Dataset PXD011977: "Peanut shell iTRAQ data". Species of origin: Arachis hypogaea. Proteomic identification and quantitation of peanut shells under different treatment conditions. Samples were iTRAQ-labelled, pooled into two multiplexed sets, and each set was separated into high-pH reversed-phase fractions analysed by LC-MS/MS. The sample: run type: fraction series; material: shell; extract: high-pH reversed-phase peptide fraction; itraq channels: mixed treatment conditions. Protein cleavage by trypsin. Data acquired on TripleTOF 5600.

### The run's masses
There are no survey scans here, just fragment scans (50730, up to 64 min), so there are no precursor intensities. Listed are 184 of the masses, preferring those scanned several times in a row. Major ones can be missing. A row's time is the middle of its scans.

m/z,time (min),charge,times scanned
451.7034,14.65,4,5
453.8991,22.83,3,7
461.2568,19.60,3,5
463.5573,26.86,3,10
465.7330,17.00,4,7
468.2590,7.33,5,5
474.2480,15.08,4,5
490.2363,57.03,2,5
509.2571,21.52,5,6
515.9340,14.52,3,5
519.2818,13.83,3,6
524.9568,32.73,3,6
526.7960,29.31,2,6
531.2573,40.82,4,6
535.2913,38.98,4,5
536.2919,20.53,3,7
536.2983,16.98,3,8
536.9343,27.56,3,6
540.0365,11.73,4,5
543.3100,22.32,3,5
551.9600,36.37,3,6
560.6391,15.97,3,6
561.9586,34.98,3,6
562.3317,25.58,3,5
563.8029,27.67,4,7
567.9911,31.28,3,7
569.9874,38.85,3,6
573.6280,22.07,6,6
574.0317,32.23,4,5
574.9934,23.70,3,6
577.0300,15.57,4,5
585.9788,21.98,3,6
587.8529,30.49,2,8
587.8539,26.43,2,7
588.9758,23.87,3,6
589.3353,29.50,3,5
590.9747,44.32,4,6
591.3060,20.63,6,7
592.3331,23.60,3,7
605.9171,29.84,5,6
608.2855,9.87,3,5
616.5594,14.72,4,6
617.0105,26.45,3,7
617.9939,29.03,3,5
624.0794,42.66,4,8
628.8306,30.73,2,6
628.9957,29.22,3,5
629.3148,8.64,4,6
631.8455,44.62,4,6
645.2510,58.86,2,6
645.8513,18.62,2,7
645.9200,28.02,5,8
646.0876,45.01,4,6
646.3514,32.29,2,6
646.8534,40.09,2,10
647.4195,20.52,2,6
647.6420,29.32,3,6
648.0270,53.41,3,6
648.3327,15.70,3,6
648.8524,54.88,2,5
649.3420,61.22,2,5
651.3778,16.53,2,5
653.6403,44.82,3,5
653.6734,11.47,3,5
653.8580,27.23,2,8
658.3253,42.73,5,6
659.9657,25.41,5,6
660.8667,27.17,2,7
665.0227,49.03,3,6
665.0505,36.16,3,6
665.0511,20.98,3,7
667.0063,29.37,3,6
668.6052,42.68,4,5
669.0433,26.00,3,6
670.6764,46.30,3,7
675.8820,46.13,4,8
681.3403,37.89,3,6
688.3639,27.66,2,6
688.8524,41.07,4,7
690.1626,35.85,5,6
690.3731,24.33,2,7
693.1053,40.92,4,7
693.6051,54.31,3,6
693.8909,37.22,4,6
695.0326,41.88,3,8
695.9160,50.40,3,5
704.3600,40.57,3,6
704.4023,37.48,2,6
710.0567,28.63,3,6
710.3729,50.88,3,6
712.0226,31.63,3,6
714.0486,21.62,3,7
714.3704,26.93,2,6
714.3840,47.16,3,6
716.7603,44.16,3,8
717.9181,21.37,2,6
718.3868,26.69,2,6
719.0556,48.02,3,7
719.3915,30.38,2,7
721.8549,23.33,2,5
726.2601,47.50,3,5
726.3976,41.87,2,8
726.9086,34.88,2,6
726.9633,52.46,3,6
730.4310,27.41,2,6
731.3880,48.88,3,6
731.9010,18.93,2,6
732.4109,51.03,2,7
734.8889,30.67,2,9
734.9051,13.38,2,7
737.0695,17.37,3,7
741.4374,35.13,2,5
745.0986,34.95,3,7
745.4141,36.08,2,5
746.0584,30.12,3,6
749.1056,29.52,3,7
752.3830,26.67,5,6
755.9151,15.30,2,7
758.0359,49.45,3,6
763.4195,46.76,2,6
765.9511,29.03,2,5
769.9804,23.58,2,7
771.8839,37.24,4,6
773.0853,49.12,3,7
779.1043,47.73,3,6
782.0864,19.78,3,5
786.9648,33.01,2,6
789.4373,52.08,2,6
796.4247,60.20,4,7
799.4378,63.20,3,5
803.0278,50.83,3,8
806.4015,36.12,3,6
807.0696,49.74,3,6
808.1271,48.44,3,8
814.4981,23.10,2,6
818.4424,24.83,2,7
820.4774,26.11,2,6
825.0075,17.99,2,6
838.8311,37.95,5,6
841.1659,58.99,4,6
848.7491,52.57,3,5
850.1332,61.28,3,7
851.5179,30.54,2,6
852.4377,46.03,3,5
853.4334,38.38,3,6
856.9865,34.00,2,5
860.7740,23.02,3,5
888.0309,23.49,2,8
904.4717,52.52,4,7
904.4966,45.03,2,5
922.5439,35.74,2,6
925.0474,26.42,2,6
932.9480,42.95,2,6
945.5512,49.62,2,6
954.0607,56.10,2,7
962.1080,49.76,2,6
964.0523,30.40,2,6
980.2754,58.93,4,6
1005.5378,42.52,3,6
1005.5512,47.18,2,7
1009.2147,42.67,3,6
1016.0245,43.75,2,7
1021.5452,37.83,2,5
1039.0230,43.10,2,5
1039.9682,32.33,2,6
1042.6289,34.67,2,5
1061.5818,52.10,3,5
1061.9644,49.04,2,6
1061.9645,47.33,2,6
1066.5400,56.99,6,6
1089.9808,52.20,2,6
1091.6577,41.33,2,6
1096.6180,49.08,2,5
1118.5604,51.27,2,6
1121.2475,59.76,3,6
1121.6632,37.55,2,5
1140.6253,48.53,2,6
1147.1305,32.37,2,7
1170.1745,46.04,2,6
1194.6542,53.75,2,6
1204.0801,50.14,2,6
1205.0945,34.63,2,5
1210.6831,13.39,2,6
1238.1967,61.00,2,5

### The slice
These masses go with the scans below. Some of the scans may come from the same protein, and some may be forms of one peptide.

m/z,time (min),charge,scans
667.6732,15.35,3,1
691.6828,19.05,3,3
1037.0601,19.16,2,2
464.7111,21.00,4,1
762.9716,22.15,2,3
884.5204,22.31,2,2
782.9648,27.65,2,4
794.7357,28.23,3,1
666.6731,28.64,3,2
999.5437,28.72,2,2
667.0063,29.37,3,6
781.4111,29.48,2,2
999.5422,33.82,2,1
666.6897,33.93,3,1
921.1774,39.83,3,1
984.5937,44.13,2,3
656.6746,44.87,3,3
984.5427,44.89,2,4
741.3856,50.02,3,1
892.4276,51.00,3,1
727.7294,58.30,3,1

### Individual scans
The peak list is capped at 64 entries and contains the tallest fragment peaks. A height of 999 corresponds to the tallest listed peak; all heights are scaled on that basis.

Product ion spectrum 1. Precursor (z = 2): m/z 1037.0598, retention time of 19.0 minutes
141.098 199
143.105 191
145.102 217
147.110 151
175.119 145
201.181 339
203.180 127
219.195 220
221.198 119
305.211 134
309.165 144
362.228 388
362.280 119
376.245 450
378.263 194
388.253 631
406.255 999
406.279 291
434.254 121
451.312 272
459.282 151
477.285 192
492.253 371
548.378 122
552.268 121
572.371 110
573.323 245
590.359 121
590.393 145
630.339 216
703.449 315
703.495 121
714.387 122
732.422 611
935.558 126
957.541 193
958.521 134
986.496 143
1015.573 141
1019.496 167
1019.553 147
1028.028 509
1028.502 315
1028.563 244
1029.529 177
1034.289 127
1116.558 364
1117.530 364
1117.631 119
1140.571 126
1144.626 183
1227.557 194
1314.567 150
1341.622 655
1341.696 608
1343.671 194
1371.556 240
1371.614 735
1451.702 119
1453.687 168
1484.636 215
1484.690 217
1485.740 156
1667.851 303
ID: [iTRAQ8plex]-TPTQPQPGGFQGPPGFR - high
Assigned peaks:
y1 175.12
tag ion 305.21
a1 378.26
b1 406.26
y5 573.32
y6 630.34
b4 732.42
b6 957.54
y10 1019.50
parent-H2O^2+ 1028.03
y11 1116.56
y13 1341.70
y16 1667.85

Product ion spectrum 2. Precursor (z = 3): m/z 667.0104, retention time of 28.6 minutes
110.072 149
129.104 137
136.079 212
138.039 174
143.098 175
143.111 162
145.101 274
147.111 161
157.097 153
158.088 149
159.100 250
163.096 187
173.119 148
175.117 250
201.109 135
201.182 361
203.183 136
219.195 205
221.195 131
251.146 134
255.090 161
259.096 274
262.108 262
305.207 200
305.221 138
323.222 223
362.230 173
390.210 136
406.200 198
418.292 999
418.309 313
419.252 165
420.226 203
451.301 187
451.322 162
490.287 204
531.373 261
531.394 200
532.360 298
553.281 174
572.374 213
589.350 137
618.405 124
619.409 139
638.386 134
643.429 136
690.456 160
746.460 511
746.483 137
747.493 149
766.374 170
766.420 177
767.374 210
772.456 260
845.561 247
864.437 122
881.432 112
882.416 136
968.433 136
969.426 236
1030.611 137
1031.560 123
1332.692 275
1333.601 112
ID: [iTRAQ8plex]-IISAGVNASDVNFSSGR as its M+1 isotope - moderate or [iTRAQ8plex]-IISAGVN[Deamidated]ASDVNFSSGR - very low
Assigned peaks, taking the likeliest candidate:
y1-NH3 158.09
y1 175.12
tag ion 305.21
y4 406.20
b1 418.29
b2 531.37
b3 618.41
b3 iso1 619.41
b5 746.46
y7 766.37
y7 iso1 767.37
y9 968.43
b8 1030.61

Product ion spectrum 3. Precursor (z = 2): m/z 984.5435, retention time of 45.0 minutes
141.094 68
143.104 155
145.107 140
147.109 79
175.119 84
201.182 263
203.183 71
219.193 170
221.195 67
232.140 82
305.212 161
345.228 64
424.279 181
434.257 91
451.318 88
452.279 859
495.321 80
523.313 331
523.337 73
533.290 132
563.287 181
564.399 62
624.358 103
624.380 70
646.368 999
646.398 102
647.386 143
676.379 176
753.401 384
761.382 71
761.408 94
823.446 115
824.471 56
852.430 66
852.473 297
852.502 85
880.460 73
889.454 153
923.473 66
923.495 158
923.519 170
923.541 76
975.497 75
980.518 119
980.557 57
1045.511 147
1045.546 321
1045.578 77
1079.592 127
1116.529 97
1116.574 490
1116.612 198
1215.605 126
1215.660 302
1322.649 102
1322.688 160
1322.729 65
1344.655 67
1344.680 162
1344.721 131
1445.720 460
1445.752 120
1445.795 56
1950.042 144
ID: [iTRAQ8plex]-FATEVAGVQDLGMLGR - very high
Assigned peaks:
y1 175.12
y2 232.14
tag ion 305.21
y3 345.23
a1 424.28
b1 452.28
a2 495.32
b2 523.31
y5 533.29
b3 624.36
y6 646.37
b4 753.40
y7 761.41
b5 852.47
y8 889.45
b6 923.52
b7 980.52
y10 1045.55
b8 1079.59
y11 1116.57
y12 1215.66
b10 1322.69
y13 1344.68
y14 1445.75

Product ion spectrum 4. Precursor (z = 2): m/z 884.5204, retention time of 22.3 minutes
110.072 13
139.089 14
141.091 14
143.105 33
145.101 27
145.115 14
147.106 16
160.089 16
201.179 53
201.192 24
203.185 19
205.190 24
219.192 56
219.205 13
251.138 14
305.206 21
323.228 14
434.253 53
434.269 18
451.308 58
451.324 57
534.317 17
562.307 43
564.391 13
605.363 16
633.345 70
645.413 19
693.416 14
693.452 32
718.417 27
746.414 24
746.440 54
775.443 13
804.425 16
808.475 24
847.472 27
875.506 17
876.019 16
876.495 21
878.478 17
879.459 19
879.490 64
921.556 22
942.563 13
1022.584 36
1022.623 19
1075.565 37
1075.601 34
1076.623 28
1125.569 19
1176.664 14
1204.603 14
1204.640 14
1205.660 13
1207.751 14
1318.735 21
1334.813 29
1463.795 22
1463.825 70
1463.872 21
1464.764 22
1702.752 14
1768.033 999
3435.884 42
ID: [iTRAQ8plex]-EQAITLDEIK[iTRAQ8plex] - very high
Assigned peaks:
b1 434.25
y1 451.32
a2 534.32
b2 562.31
y2 564.39
a3 605.36
b3 633.35
y3 693.45
b4 746.44
y4 808.48
b5 847.47
parent-H2O^2+ 875.51
parent-NH3^2+ 876.02
y5 921.56
b6-H2O 942.56
y6 1022.58
b7 1075.60
b8 1204.64
parent 1768.03

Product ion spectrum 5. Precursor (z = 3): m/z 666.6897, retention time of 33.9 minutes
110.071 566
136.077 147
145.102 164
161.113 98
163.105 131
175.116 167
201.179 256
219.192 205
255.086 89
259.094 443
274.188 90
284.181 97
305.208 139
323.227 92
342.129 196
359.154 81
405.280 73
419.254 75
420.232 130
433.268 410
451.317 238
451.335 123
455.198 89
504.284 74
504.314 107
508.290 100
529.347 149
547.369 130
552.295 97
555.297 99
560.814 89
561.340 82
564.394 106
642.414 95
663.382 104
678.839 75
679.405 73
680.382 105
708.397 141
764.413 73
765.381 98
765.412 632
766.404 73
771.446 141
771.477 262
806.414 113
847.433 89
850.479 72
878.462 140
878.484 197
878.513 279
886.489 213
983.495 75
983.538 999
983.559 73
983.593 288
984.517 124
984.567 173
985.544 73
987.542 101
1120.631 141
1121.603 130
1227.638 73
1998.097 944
ID: [iTRAQ8plex]-QAGFGIHPDEIAAIVR - very high
Assigned peaks:
H immonium 110.07
y1 175.12
y2 274.19
internal PDE 342.13
a1 405.28
b1 433.27
b2 504.31
b7^2+ 508.29
y5 529.35
y10-NH3^2+ 552.30
y10^2+ 560.81
b3 561.34
b10^2+ 678.84
b4 708.40
b5 765.41
y7 771.48
b13^2+ 806.41
b6 878.51
y8 886.49
y9 983.56
y10 1120.63
b9 1227.64

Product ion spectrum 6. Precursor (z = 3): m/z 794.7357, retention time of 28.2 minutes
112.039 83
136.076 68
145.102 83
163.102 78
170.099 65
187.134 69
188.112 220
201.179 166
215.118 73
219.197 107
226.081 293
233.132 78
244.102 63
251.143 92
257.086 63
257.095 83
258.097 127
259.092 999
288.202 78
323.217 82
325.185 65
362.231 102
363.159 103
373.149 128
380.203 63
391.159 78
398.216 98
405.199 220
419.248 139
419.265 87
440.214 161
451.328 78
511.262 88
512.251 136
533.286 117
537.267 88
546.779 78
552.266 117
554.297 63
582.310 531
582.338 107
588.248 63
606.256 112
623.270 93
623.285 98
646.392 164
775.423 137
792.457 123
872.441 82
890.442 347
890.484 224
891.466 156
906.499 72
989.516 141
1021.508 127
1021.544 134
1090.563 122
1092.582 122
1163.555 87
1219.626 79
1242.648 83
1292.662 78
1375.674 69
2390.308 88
ID: [iTRAQ8plex]-NYPLNDAAETVN[Deamidated]EIGSTIR - very high
Assigned peaks:
Y immonium 136.08
y2 288.20
internal PLN 325.19
b1 419.25
internal PLND 440.21
y10-NH3^2+ 537.27
b2 582.31
y6 646.39
y7 775.42
b4 792.46
y8-H2O 872.44
y8 890.44
b5 906.50
y9 989.52
b6 1021.51
y10 1090.56
b7 1092.58
y11 1219.63
b9 1292.66
b10-H2O 1375.67

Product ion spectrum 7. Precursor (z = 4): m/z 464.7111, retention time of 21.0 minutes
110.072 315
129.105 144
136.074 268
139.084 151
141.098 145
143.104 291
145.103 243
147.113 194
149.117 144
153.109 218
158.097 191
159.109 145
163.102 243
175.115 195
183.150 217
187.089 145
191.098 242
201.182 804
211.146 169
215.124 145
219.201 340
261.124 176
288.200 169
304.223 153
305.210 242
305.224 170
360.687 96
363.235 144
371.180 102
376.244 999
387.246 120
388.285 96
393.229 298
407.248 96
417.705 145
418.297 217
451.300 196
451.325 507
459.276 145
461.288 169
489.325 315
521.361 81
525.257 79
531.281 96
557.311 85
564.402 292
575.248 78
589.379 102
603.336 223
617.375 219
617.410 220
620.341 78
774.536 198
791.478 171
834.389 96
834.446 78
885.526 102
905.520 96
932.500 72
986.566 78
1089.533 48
ID: unassigned

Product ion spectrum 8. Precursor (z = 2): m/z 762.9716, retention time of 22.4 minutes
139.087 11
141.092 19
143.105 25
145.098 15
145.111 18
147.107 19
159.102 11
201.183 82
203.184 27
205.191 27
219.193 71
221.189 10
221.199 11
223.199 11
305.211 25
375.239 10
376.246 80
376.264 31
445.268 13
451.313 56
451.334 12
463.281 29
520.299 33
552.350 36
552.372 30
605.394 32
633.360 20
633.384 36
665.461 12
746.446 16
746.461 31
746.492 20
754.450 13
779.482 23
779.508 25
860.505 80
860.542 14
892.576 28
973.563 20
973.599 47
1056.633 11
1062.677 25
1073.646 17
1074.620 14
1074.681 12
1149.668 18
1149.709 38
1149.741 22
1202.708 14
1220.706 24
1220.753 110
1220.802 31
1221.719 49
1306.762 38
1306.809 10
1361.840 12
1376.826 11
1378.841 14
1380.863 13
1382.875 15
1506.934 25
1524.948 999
ID: [iTRAQ8plex]-ASGLLNITK[iTRAQ8plex] - very high
Assigned peaks:
tag ion 305.21
b1 376.25
b2-H2O 445.27
y1 451.31
b2 463.28
b3 520.30
y2 552.37
a4 605.39
b4 633.38
y3 665.46
b5 746.46
y4 779.48
b6 860.51
y5 892.58
b7 973.60
b8-H2O 1056.63
y7 1062.68
y8 1149.71
parent 1524.95

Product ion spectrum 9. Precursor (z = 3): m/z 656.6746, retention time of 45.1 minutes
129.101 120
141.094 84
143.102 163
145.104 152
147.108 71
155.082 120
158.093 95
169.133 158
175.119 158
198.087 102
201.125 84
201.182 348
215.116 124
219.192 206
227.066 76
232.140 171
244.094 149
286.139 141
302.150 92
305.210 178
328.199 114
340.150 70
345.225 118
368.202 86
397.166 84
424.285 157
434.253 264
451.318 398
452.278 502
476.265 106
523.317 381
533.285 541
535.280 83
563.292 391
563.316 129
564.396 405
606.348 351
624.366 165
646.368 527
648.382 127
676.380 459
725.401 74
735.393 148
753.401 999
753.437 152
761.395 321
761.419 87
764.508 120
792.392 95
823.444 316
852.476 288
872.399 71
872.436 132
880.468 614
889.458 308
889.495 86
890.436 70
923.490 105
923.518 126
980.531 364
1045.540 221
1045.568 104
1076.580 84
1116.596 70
Same neutral mass as scan 3, at another charge and at about the same time. Recurring here: scan 3's y1, y2, y3, y5, y6, y7, y8 and y10.
ID: [iTRAQ8plex]-FATEVAGVQDLGMLGR - very high
Assigned peaks:
y1-NH3 158.09
y1 175.12
y2-NH3 215.12
y2 232.14
internal QD 244.09
internal DLG 286.14
internal LGM 302.15
tag ion 305.21
y3-NH3 328.20
y3 345.23
a1 424.29
b1 452.28
y4 476.27
b2 523.32
y5 533.29
b3-H2O 606.35
b3 624.37
y6 646.37
b4-H2O 735.39
b4 753.40
y7 761.40
b5 852.48
y8-NH3 872.44
y8 889.46
b6 923.52
b7 980.53
y10 1045.54

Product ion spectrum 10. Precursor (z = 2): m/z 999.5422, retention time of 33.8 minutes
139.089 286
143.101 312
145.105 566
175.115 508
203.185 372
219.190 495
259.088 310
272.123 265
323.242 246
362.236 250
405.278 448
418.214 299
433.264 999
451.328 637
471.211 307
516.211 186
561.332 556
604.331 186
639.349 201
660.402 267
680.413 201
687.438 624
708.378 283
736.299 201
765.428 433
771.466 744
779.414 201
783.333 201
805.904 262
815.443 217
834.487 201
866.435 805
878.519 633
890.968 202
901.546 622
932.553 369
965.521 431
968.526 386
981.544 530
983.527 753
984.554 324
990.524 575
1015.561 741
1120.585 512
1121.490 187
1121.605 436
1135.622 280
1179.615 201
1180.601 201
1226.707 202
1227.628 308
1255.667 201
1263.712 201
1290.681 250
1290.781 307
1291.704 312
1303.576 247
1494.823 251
Same neutral mass as scan 5, at another charge and at about the same time. Shared peaks include scan 5's b1, b3, b5, b6, b9 and y7.
ID: [iTRAQ8plex]-QAGFGIHPDEIAAIVR - high
Assigned peaks:
a1 405.28
b1 433.26
b3 561.33
b5 765.43
y7 771.47
b6 878.52
b7 1015.56
b9 1227.63
y14 1494.82

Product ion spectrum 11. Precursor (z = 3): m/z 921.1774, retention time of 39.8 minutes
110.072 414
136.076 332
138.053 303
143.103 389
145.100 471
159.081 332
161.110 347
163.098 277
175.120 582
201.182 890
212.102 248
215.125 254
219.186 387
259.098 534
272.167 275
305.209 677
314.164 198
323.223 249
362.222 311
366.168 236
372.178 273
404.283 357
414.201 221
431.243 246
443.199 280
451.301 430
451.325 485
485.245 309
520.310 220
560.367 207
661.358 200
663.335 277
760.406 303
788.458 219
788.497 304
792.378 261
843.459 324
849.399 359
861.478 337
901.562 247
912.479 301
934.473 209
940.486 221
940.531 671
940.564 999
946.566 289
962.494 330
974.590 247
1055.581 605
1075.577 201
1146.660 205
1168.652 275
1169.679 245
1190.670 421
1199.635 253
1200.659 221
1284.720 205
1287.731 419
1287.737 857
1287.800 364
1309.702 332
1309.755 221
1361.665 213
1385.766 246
ID: [iTRAQ8plex]-GWDEGILGGDGIPPMLQGGK[iTRAQ8plex]R - high
Assigned peaks:
y1 175.12
a2 520.31
b3 663.34
b4 792.38
b5 849.40
b6 962.49
b7 1075.58
y20^2+ 1200.66
y9 1287.74
b11 1361.67

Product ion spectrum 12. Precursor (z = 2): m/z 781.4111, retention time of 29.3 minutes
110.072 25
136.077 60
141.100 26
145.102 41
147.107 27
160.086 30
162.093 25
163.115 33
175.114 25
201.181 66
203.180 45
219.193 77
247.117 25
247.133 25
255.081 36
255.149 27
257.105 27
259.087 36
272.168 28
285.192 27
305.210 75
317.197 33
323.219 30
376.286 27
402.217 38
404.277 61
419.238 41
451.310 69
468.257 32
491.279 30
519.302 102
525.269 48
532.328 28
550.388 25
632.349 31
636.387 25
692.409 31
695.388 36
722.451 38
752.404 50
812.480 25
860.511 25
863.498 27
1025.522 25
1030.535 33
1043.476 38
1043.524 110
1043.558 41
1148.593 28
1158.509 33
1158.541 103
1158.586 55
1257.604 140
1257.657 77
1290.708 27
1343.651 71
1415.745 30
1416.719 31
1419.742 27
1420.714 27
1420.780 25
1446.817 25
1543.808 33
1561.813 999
ID: [iTRAQ8plex]-VDYQGYIFPR - very high
Assigned peaks:
Y immonium 136.08
y2-NH3 255.15
y2 272.17
tag ion 305.21
a1 376.29
y3-NH3 402.22
b1 404.28
y3 419.24
b2 519.30
y4 532.33
y5 695.39
y6 752.40
b6 1030.54
y8 1043.52
y9 1158.54
parent 1561.81

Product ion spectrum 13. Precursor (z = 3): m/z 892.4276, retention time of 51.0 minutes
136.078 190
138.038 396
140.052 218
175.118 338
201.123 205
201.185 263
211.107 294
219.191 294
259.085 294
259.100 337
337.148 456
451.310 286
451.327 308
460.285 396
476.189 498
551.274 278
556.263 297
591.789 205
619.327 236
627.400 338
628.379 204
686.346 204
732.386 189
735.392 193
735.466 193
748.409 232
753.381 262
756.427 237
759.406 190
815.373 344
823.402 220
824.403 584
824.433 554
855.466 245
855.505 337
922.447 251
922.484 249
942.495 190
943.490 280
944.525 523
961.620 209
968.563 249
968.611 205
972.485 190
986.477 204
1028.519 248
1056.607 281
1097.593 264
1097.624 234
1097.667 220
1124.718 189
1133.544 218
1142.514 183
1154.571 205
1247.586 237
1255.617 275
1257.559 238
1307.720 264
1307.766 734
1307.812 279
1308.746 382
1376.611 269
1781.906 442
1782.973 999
ID: [iTRAQ8plex]-MDTTAFGTAVENFYM[Oxidation]TDAITR - very high
Assigned peaks:
Y immonium 136.08
y1 175.12
y4 460.29
b2 551.27
b4 753.38
y7-CH4SO 759.41
y14-H2O^2+ 815.37
y7 823.40
b5 824.40
y8 986.48
b7 1028.52
y9 1133.54
y10 1247.59
y11 1376.61

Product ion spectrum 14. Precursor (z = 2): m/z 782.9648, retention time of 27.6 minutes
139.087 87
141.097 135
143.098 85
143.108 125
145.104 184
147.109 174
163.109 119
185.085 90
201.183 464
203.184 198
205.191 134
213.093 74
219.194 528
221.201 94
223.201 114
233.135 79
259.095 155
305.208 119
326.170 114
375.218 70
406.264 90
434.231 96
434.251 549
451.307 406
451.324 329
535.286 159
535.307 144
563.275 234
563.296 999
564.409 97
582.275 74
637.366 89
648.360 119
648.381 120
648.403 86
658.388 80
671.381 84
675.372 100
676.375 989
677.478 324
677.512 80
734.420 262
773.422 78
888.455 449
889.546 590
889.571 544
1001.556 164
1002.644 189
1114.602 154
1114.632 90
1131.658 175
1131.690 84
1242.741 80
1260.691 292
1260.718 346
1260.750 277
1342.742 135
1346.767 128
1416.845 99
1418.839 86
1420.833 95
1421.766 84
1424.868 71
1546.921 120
ID: [iTRAQ8plex]-EEIPDLLK[iTRAQ8plex] - very high
Assigned peaks:
internal IPD 326.17
a1 406.26
b1 434.25
y1 451.32
a2 535.31
b2 563.30
y2 564.41
a3 648.38
b3 676.38
y3 677.48
b4 773.42
b5 888.46
y5 889.57
b6 1001.56
y6 1002.64
b7 1114.63
y7 1131.69

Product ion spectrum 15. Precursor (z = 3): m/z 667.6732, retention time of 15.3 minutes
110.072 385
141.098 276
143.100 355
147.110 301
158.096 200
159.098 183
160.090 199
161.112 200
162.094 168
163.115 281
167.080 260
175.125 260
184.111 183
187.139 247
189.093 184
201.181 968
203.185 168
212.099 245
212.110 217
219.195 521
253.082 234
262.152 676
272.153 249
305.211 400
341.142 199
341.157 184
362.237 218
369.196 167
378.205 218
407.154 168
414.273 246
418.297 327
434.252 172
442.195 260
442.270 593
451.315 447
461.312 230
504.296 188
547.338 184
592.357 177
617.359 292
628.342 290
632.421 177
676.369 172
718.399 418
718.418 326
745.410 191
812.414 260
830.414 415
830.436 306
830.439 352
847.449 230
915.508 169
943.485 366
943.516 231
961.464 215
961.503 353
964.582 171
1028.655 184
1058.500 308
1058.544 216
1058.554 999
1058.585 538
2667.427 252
ID: [iTRAQ8plex]-HTETGIPNETILESR - very high
Assigned peaks:
H immonium 110.07
y2 262.15
tag ion 305.21
b4-H2O^2+ 378.21
a1 414.27
internal PNET 442.20
b1 442.27
y5 617.36
y6 718.42
b5-H2O 812.41
b5 830.44
y7 847.45
y8-H2O 943.49
b6 943.52
y8 961.50
y9 1058.54

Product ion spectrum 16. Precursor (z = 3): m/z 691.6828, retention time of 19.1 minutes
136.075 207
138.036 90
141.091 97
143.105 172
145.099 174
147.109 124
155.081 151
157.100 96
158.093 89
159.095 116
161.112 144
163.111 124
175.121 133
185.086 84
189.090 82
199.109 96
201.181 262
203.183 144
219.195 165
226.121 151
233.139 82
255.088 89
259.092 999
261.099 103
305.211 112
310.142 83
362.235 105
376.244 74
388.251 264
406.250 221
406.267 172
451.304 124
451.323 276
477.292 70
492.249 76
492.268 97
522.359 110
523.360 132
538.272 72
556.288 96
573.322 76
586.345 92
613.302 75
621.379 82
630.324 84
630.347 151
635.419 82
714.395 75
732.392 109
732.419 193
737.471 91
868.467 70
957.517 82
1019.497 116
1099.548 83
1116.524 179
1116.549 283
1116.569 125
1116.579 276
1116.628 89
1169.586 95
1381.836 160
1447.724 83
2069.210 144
The same neutral mass as scan 1, at another charge and at about the same time. Shared peaks include that scan's b4, y1, y5, y6, y10 and y11.
ID: [iTRAQ8plex]-TPTQPQPGGFQGPPGFR - high
Assigned peaks:
y1-NH3 158.09
y1 175.12
b1 406.27
y5-NH3 556.29
y5 573.32
b3-H2O 586.35
y6-NH3 613.30
y6 630.35
b4-H2O 714.40
b4 732.42
b6 957.52
y10 1019.50
y11-NH3 1099.55
y11 1116.55

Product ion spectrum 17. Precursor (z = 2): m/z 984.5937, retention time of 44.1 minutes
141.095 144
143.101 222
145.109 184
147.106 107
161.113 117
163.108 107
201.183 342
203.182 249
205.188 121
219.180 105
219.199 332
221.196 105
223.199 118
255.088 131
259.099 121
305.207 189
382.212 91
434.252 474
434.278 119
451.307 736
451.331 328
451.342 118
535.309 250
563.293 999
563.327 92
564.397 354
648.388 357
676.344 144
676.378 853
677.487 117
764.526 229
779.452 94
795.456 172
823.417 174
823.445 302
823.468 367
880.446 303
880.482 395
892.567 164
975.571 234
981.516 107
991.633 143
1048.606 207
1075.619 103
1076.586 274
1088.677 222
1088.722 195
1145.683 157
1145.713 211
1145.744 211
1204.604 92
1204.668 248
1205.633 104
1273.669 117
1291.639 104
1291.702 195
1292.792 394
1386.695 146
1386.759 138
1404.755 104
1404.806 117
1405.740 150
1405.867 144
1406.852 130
ID: [iTRAQ8plex]-EEIFGPVQSILK[iTRAQ8plex] - very high
Assigned peaks:
b1 434.25
y1 451.31
a2 535.31
b2 563.29
y2 564.40
a3 648.39
b3 676.38
y3 677.49
y4 764.53
b4 823.45
b5 880.48
y5 892.57
parent-H2O^2+ 975.57
y6 991.63
b7 1076.59
y7 1088.68
y8 1145.71
b8 1204.67
b9-H2O 1273.67
b9 1291.70
y9 1292.79
b10-H2O 1386.76
b10 1404.76
y10 1405.87

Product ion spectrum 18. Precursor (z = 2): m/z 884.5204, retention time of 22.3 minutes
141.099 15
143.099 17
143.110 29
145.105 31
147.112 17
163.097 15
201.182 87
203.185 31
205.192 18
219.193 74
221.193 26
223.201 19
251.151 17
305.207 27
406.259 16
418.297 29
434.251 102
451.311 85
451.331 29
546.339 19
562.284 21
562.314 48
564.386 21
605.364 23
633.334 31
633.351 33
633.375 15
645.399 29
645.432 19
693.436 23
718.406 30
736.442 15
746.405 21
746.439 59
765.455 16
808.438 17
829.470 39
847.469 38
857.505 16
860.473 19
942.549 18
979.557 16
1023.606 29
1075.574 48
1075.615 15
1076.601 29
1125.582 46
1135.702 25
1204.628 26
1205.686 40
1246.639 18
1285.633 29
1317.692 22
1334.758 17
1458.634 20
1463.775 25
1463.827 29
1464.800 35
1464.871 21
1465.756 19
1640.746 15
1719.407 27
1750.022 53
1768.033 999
Same precursor as scan 4 and at about the same time. Shared peaks include scan 4's b1, b2, b3, b4, b5, b8, y2 and y3.
ID: [iTRAQ8plex]-EQAITLDEIK[iTRAQ8plex] - very high
Assigned peaks:
tag ion 305.21
a1 406.26
b1 434.25
y1 451.31
b2 562.31
y2 564.39
a3 605.36
b3 633.35
y3 693.44
b4 746.44
b5-H2O 829.47
b5 847.47
b6-H2O 942.55
b7 1075.57
y7 1135.70
b8 1204.63
b9 1317.69
y9 1334.76

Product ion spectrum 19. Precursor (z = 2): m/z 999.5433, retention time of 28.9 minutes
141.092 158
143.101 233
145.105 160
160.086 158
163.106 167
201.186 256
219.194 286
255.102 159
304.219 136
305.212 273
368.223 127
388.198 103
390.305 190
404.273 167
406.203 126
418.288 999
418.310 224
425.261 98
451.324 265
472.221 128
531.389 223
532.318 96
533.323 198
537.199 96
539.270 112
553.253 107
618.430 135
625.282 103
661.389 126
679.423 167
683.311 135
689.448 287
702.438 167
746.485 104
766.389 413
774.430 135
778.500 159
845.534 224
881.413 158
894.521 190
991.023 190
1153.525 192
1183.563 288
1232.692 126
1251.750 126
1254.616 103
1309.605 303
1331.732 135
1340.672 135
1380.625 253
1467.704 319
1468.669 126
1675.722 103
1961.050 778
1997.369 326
ID: [iTRAQ8plex]-IISAGVNASDVNFSSGR - very high
Assigned peaks:
tag ion 305.21
y4-H2O 388.20
a1 390.31
y4 406.20
b2 531.39
b4 689.45
b5 746.49
y7 766.39
b6 845.53
y8 881.41
parent-NH3^2+ 991.02
y11 1153.53
b10 1232.69
y13 1309.61
b11 1331.73
y14 1380.63
y15 1467.70

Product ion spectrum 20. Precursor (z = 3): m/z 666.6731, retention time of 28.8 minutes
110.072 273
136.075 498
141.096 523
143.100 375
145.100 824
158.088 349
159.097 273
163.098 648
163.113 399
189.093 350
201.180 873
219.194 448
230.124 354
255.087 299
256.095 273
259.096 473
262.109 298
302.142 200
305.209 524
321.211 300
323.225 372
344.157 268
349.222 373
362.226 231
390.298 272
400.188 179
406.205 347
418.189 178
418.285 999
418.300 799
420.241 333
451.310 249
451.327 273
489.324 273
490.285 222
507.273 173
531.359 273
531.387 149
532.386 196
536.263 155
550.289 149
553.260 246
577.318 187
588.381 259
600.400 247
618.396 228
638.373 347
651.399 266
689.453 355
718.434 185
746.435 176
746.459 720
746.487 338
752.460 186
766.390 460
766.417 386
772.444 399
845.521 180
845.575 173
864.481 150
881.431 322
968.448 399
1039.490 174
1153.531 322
The same neutral mass as scan 19, in a different charge state and at about the same time. The peaks in common include that scan's b2, b4, b5, y4, y7 and y11.
ID: [iTRAQ8plex]-IISAGVNASDVNFSSGR - very high
Assigned peaks:
a1 390.30
y4 406.21
b1 418.30
b2 531.39
b3-H2O 600.40
b4 689.45
b5 746.49
y7 766.39
y9 968.45
y10 1039.49
y11 1153.53

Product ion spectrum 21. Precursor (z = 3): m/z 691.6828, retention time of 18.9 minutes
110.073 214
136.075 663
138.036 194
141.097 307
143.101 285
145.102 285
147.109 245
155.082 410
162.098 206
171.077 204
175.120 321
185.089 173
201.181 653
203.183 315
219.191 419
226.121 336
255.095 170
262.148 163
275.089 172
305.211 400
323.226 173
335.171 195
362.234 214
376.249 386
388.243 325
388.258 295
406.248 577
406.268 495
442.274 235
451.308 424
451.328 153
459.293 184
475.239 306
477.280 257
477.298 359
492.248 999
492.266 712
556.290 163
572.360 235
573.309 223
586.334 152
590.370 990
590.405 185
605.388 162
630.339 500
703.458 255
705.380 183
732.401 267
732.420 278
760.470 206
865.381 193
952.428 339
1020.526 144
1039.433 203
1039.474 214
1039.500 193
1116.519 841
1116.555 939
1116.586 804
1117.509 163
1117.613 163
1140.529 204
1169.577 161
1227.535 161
The same precursor as scan 16 and at about the same time. Shared peaks include that scan's b4, y1, y5, y6 and y11.
ID: [iTRAQ8plex]-TPTQPQPGGFQGPPGFR - high
Assigned peaks:
y1 175.12
tag ion 305.21
y5-NH3 556.29
y5 573.31
y6 630.34
b4 732.42
y11 1116.56

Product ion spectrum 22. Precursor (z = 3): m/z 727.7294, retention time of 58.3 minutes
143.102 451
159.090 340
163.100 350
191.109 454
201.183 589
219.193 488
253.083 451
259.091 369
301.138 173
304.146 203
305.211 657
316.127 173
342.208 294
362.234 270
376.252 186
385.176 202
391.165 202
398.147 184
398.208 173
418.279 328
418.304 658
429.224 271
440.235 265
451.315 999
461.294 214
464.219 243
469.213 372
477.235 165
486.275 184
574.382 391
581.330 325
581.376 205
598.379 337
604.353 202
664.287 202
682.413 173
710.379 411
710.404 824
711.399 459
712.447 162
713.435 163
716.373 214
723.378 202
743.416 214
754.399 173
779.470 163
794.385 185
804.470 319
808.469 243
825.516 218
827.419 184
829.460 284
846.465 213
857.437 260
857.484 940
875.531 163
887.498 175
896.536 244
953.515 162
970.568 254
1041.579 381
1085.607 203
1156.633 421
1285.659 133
ID: [iTRAQ8plex]-IYEFLADEALNFK[iTRAQ8plex] - very high
Assigned peaks:
tag ion 305.21
b1 418.30
y1 451.32
y2 598.38
a3 682.41
b3 710.40
y4 825.52
b4 857.48
y5 896.54
b5 970.57
b6 1041.58
b7 1156.63
b8 1285.66

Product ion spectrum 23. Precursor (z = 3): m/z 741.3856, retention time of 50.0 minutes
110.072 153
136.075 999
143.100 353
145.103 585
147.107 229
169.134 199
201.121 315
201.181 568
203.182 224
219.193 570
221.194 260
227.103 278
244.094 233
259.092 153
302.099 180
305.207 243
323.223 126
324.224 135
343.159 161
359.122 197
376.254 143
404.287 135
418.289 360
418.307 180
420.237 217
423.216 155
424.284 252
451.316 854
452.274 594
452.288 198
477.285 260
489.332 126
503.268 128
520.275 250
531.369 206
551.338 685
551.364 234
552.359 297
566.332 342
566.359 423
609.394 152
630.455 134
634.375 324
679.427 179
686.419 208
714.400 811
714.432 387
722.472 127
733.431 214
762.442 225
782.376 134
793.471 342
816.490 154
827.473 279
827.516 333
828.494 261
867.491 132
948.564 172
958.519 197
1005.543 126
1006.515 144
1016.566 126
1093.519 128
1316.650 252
ID: [iTRAQ8plex]-FVYLMGADDINLDK[iTRAQ8plex] - very high
Assigned peaks:
Y immonium 136.08
internal GAD 244.09
internal ADD 302.10
internal DIN 343.16
a1 424.28
y1 451.32
b1 452.27
y3 679.43
a3 686.42
b3 714.40
y4 793.47
b5 958.52
b9 1316.65

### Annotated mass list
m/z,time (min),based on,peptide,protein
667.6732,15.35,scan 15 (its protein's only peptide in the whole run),[iTRAQ8plex]-HTETGIPNETILESR,Amine oxidase (A0A445ELD2) (rests on one peptide)
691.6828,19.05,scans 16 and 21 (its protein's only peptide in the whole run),[iTRAQ8plex]-TPTQPQPGGFQGPPGFR,AT-hook motif nuclear-localized protein (A0A444Z8J8) (rests on one peptide)
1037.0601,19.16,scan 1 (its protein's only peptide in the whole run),[iTRAQ8plex]-TPTQPQPGGFQGPPGFR,AT-hook motif nuclear-localized protein (A0A444Z8J8) (rests on one peptide)
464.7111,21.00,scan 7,no label,-
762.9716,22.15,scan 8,[iTRAQ8plex]-ASGLLNITK[iTRAQ8plex],Delta-1-pyrroline-5-carboxylate synthase (A0A444ZNE3)
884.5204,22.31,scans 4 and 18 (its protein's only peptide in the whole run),[iTRAQ8plex]-EQAITLDEIK[iTRAQ8plex],"Ferredoxin-thioredoxin reductase catalytic chain, chloroplastic (A0A445D116) (rests on one peptide)"
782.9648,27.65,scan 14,[iTRAQ8plex]-EEIPDLLK[iTRAQ8plex],Delta-1-pyrroline-5-carboxylate synthase (A0A444ZNE3)
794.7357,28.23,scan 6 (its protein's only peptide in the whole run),[iTRAQ8plex]-NYPLNDAAETVN[Deamidated]EIGSTIR,DhaL domain-containing protein (A0A444Z1J4) (rests on one peptide)
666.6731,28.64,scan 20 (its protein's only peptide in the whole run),[iTRAQ8plex]-IISAGVNASDVNFSSGR,Enoyl reductase (ER) domain-containing protein (A0A445B6U9) (rests on one peptide)
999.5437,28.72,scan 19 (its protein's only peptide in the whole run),[iTRAQ8plex]-IISAGVNASDVNFSSGR,Enoyl reductase (ER) domain-containing protein (A0A445B6U9) (rests on one peptide)
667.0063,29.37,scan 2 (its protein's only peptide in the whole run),[iTRAQ8plex]-IISAGVNASDVNFSSGR as its M+1 isotope (modification uncertain),Enoyl reductase (ER) domain-containing protein (A0A445B6U9) (rests on one peptide)
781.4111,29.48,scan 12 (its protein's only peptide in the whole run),[iTRAQ8plex]-VDYQGYIFPR,EndoU domain-containing protein (A0A445ESH5) (rests on one peptide)
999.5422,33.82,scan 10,[iTRAQ8plex]-QAGFGIHPDEIAAIVR,Calcium-transporting ATPase (A0A444YHK9)
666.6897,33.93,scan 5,[iTRAQ8plex]-QAGFGIHPDEIAAIVR,Calcium-transporting ATPase (A0A444YHK9)
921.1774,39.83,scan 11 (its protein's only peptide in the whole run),[iTRAQ8plex]-GWDEGILGGDGIPPMLQGGK[iTRAQ8plex]R,peptidylprolyl isomerase (A0A445DLT6) (rests on one peptide)
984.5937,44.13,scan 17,[iTRAQ8plex]-EEIFGPVQSILK[iTRAQ8plex],aldehyde dehydrogenase (NAD(+)) (A0A444ZVP7)
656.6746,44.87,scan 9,[iTRAQ8plex]-FATEVAGVQDLGMLGR,"NADH dehydrogenase [ubiquinone] iron-sulfur protein 1, mitochondrial (A0A445DQB8)"
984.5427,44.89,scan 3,[iTRAQ8plex]-FATEVAGVQDLGMLGR,"NADH dehydrogenase [ubiquinone] iron-sulfur protein 1, mitochondrial (A0A445DQB8)"
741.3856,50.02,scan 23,[iTRAQ8plex]-FVYLMGADDINLDK[iTRAQ8plex],"NADH dehydrogenase [ubiquinone] iron-sulfur protein 1, mitochondrial (A0A445DQB8)"
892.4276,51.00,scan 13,[iTRAQ8plex]-MDTTAFGTAVENFYM[Oxidation]TDAITR,"a variant or close relative of NADH dehydrogenase [ubiquinone] iron-sulfur protein 1, mitochondrial (A0A445DQB8)"
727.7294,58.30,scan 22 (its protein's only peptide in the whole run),[iTRAQ8plex]-IYEFLADEALNFK[iTRAQ8plex],BRISC and BRCA1-A complex member 2 (A0A445DIW2) (rests on one peptide)

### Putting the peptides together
- Scans 3, 9, 13 and 23: 3 peptides of NADH dehydrogenase [ubiquinone] iron-sulfur protein 1, mitochondrial (Ahy_A03g011295, A0A445DQB8) or of its close relatives.
- Scans 8 and 14: 2 peptides of Delta-1-pyrroline-5-carboxylate synthase (Ahy_B04g072623, A0A444ZNE3). These scans cover residues 510-517 and 619-627 of its 755 residues.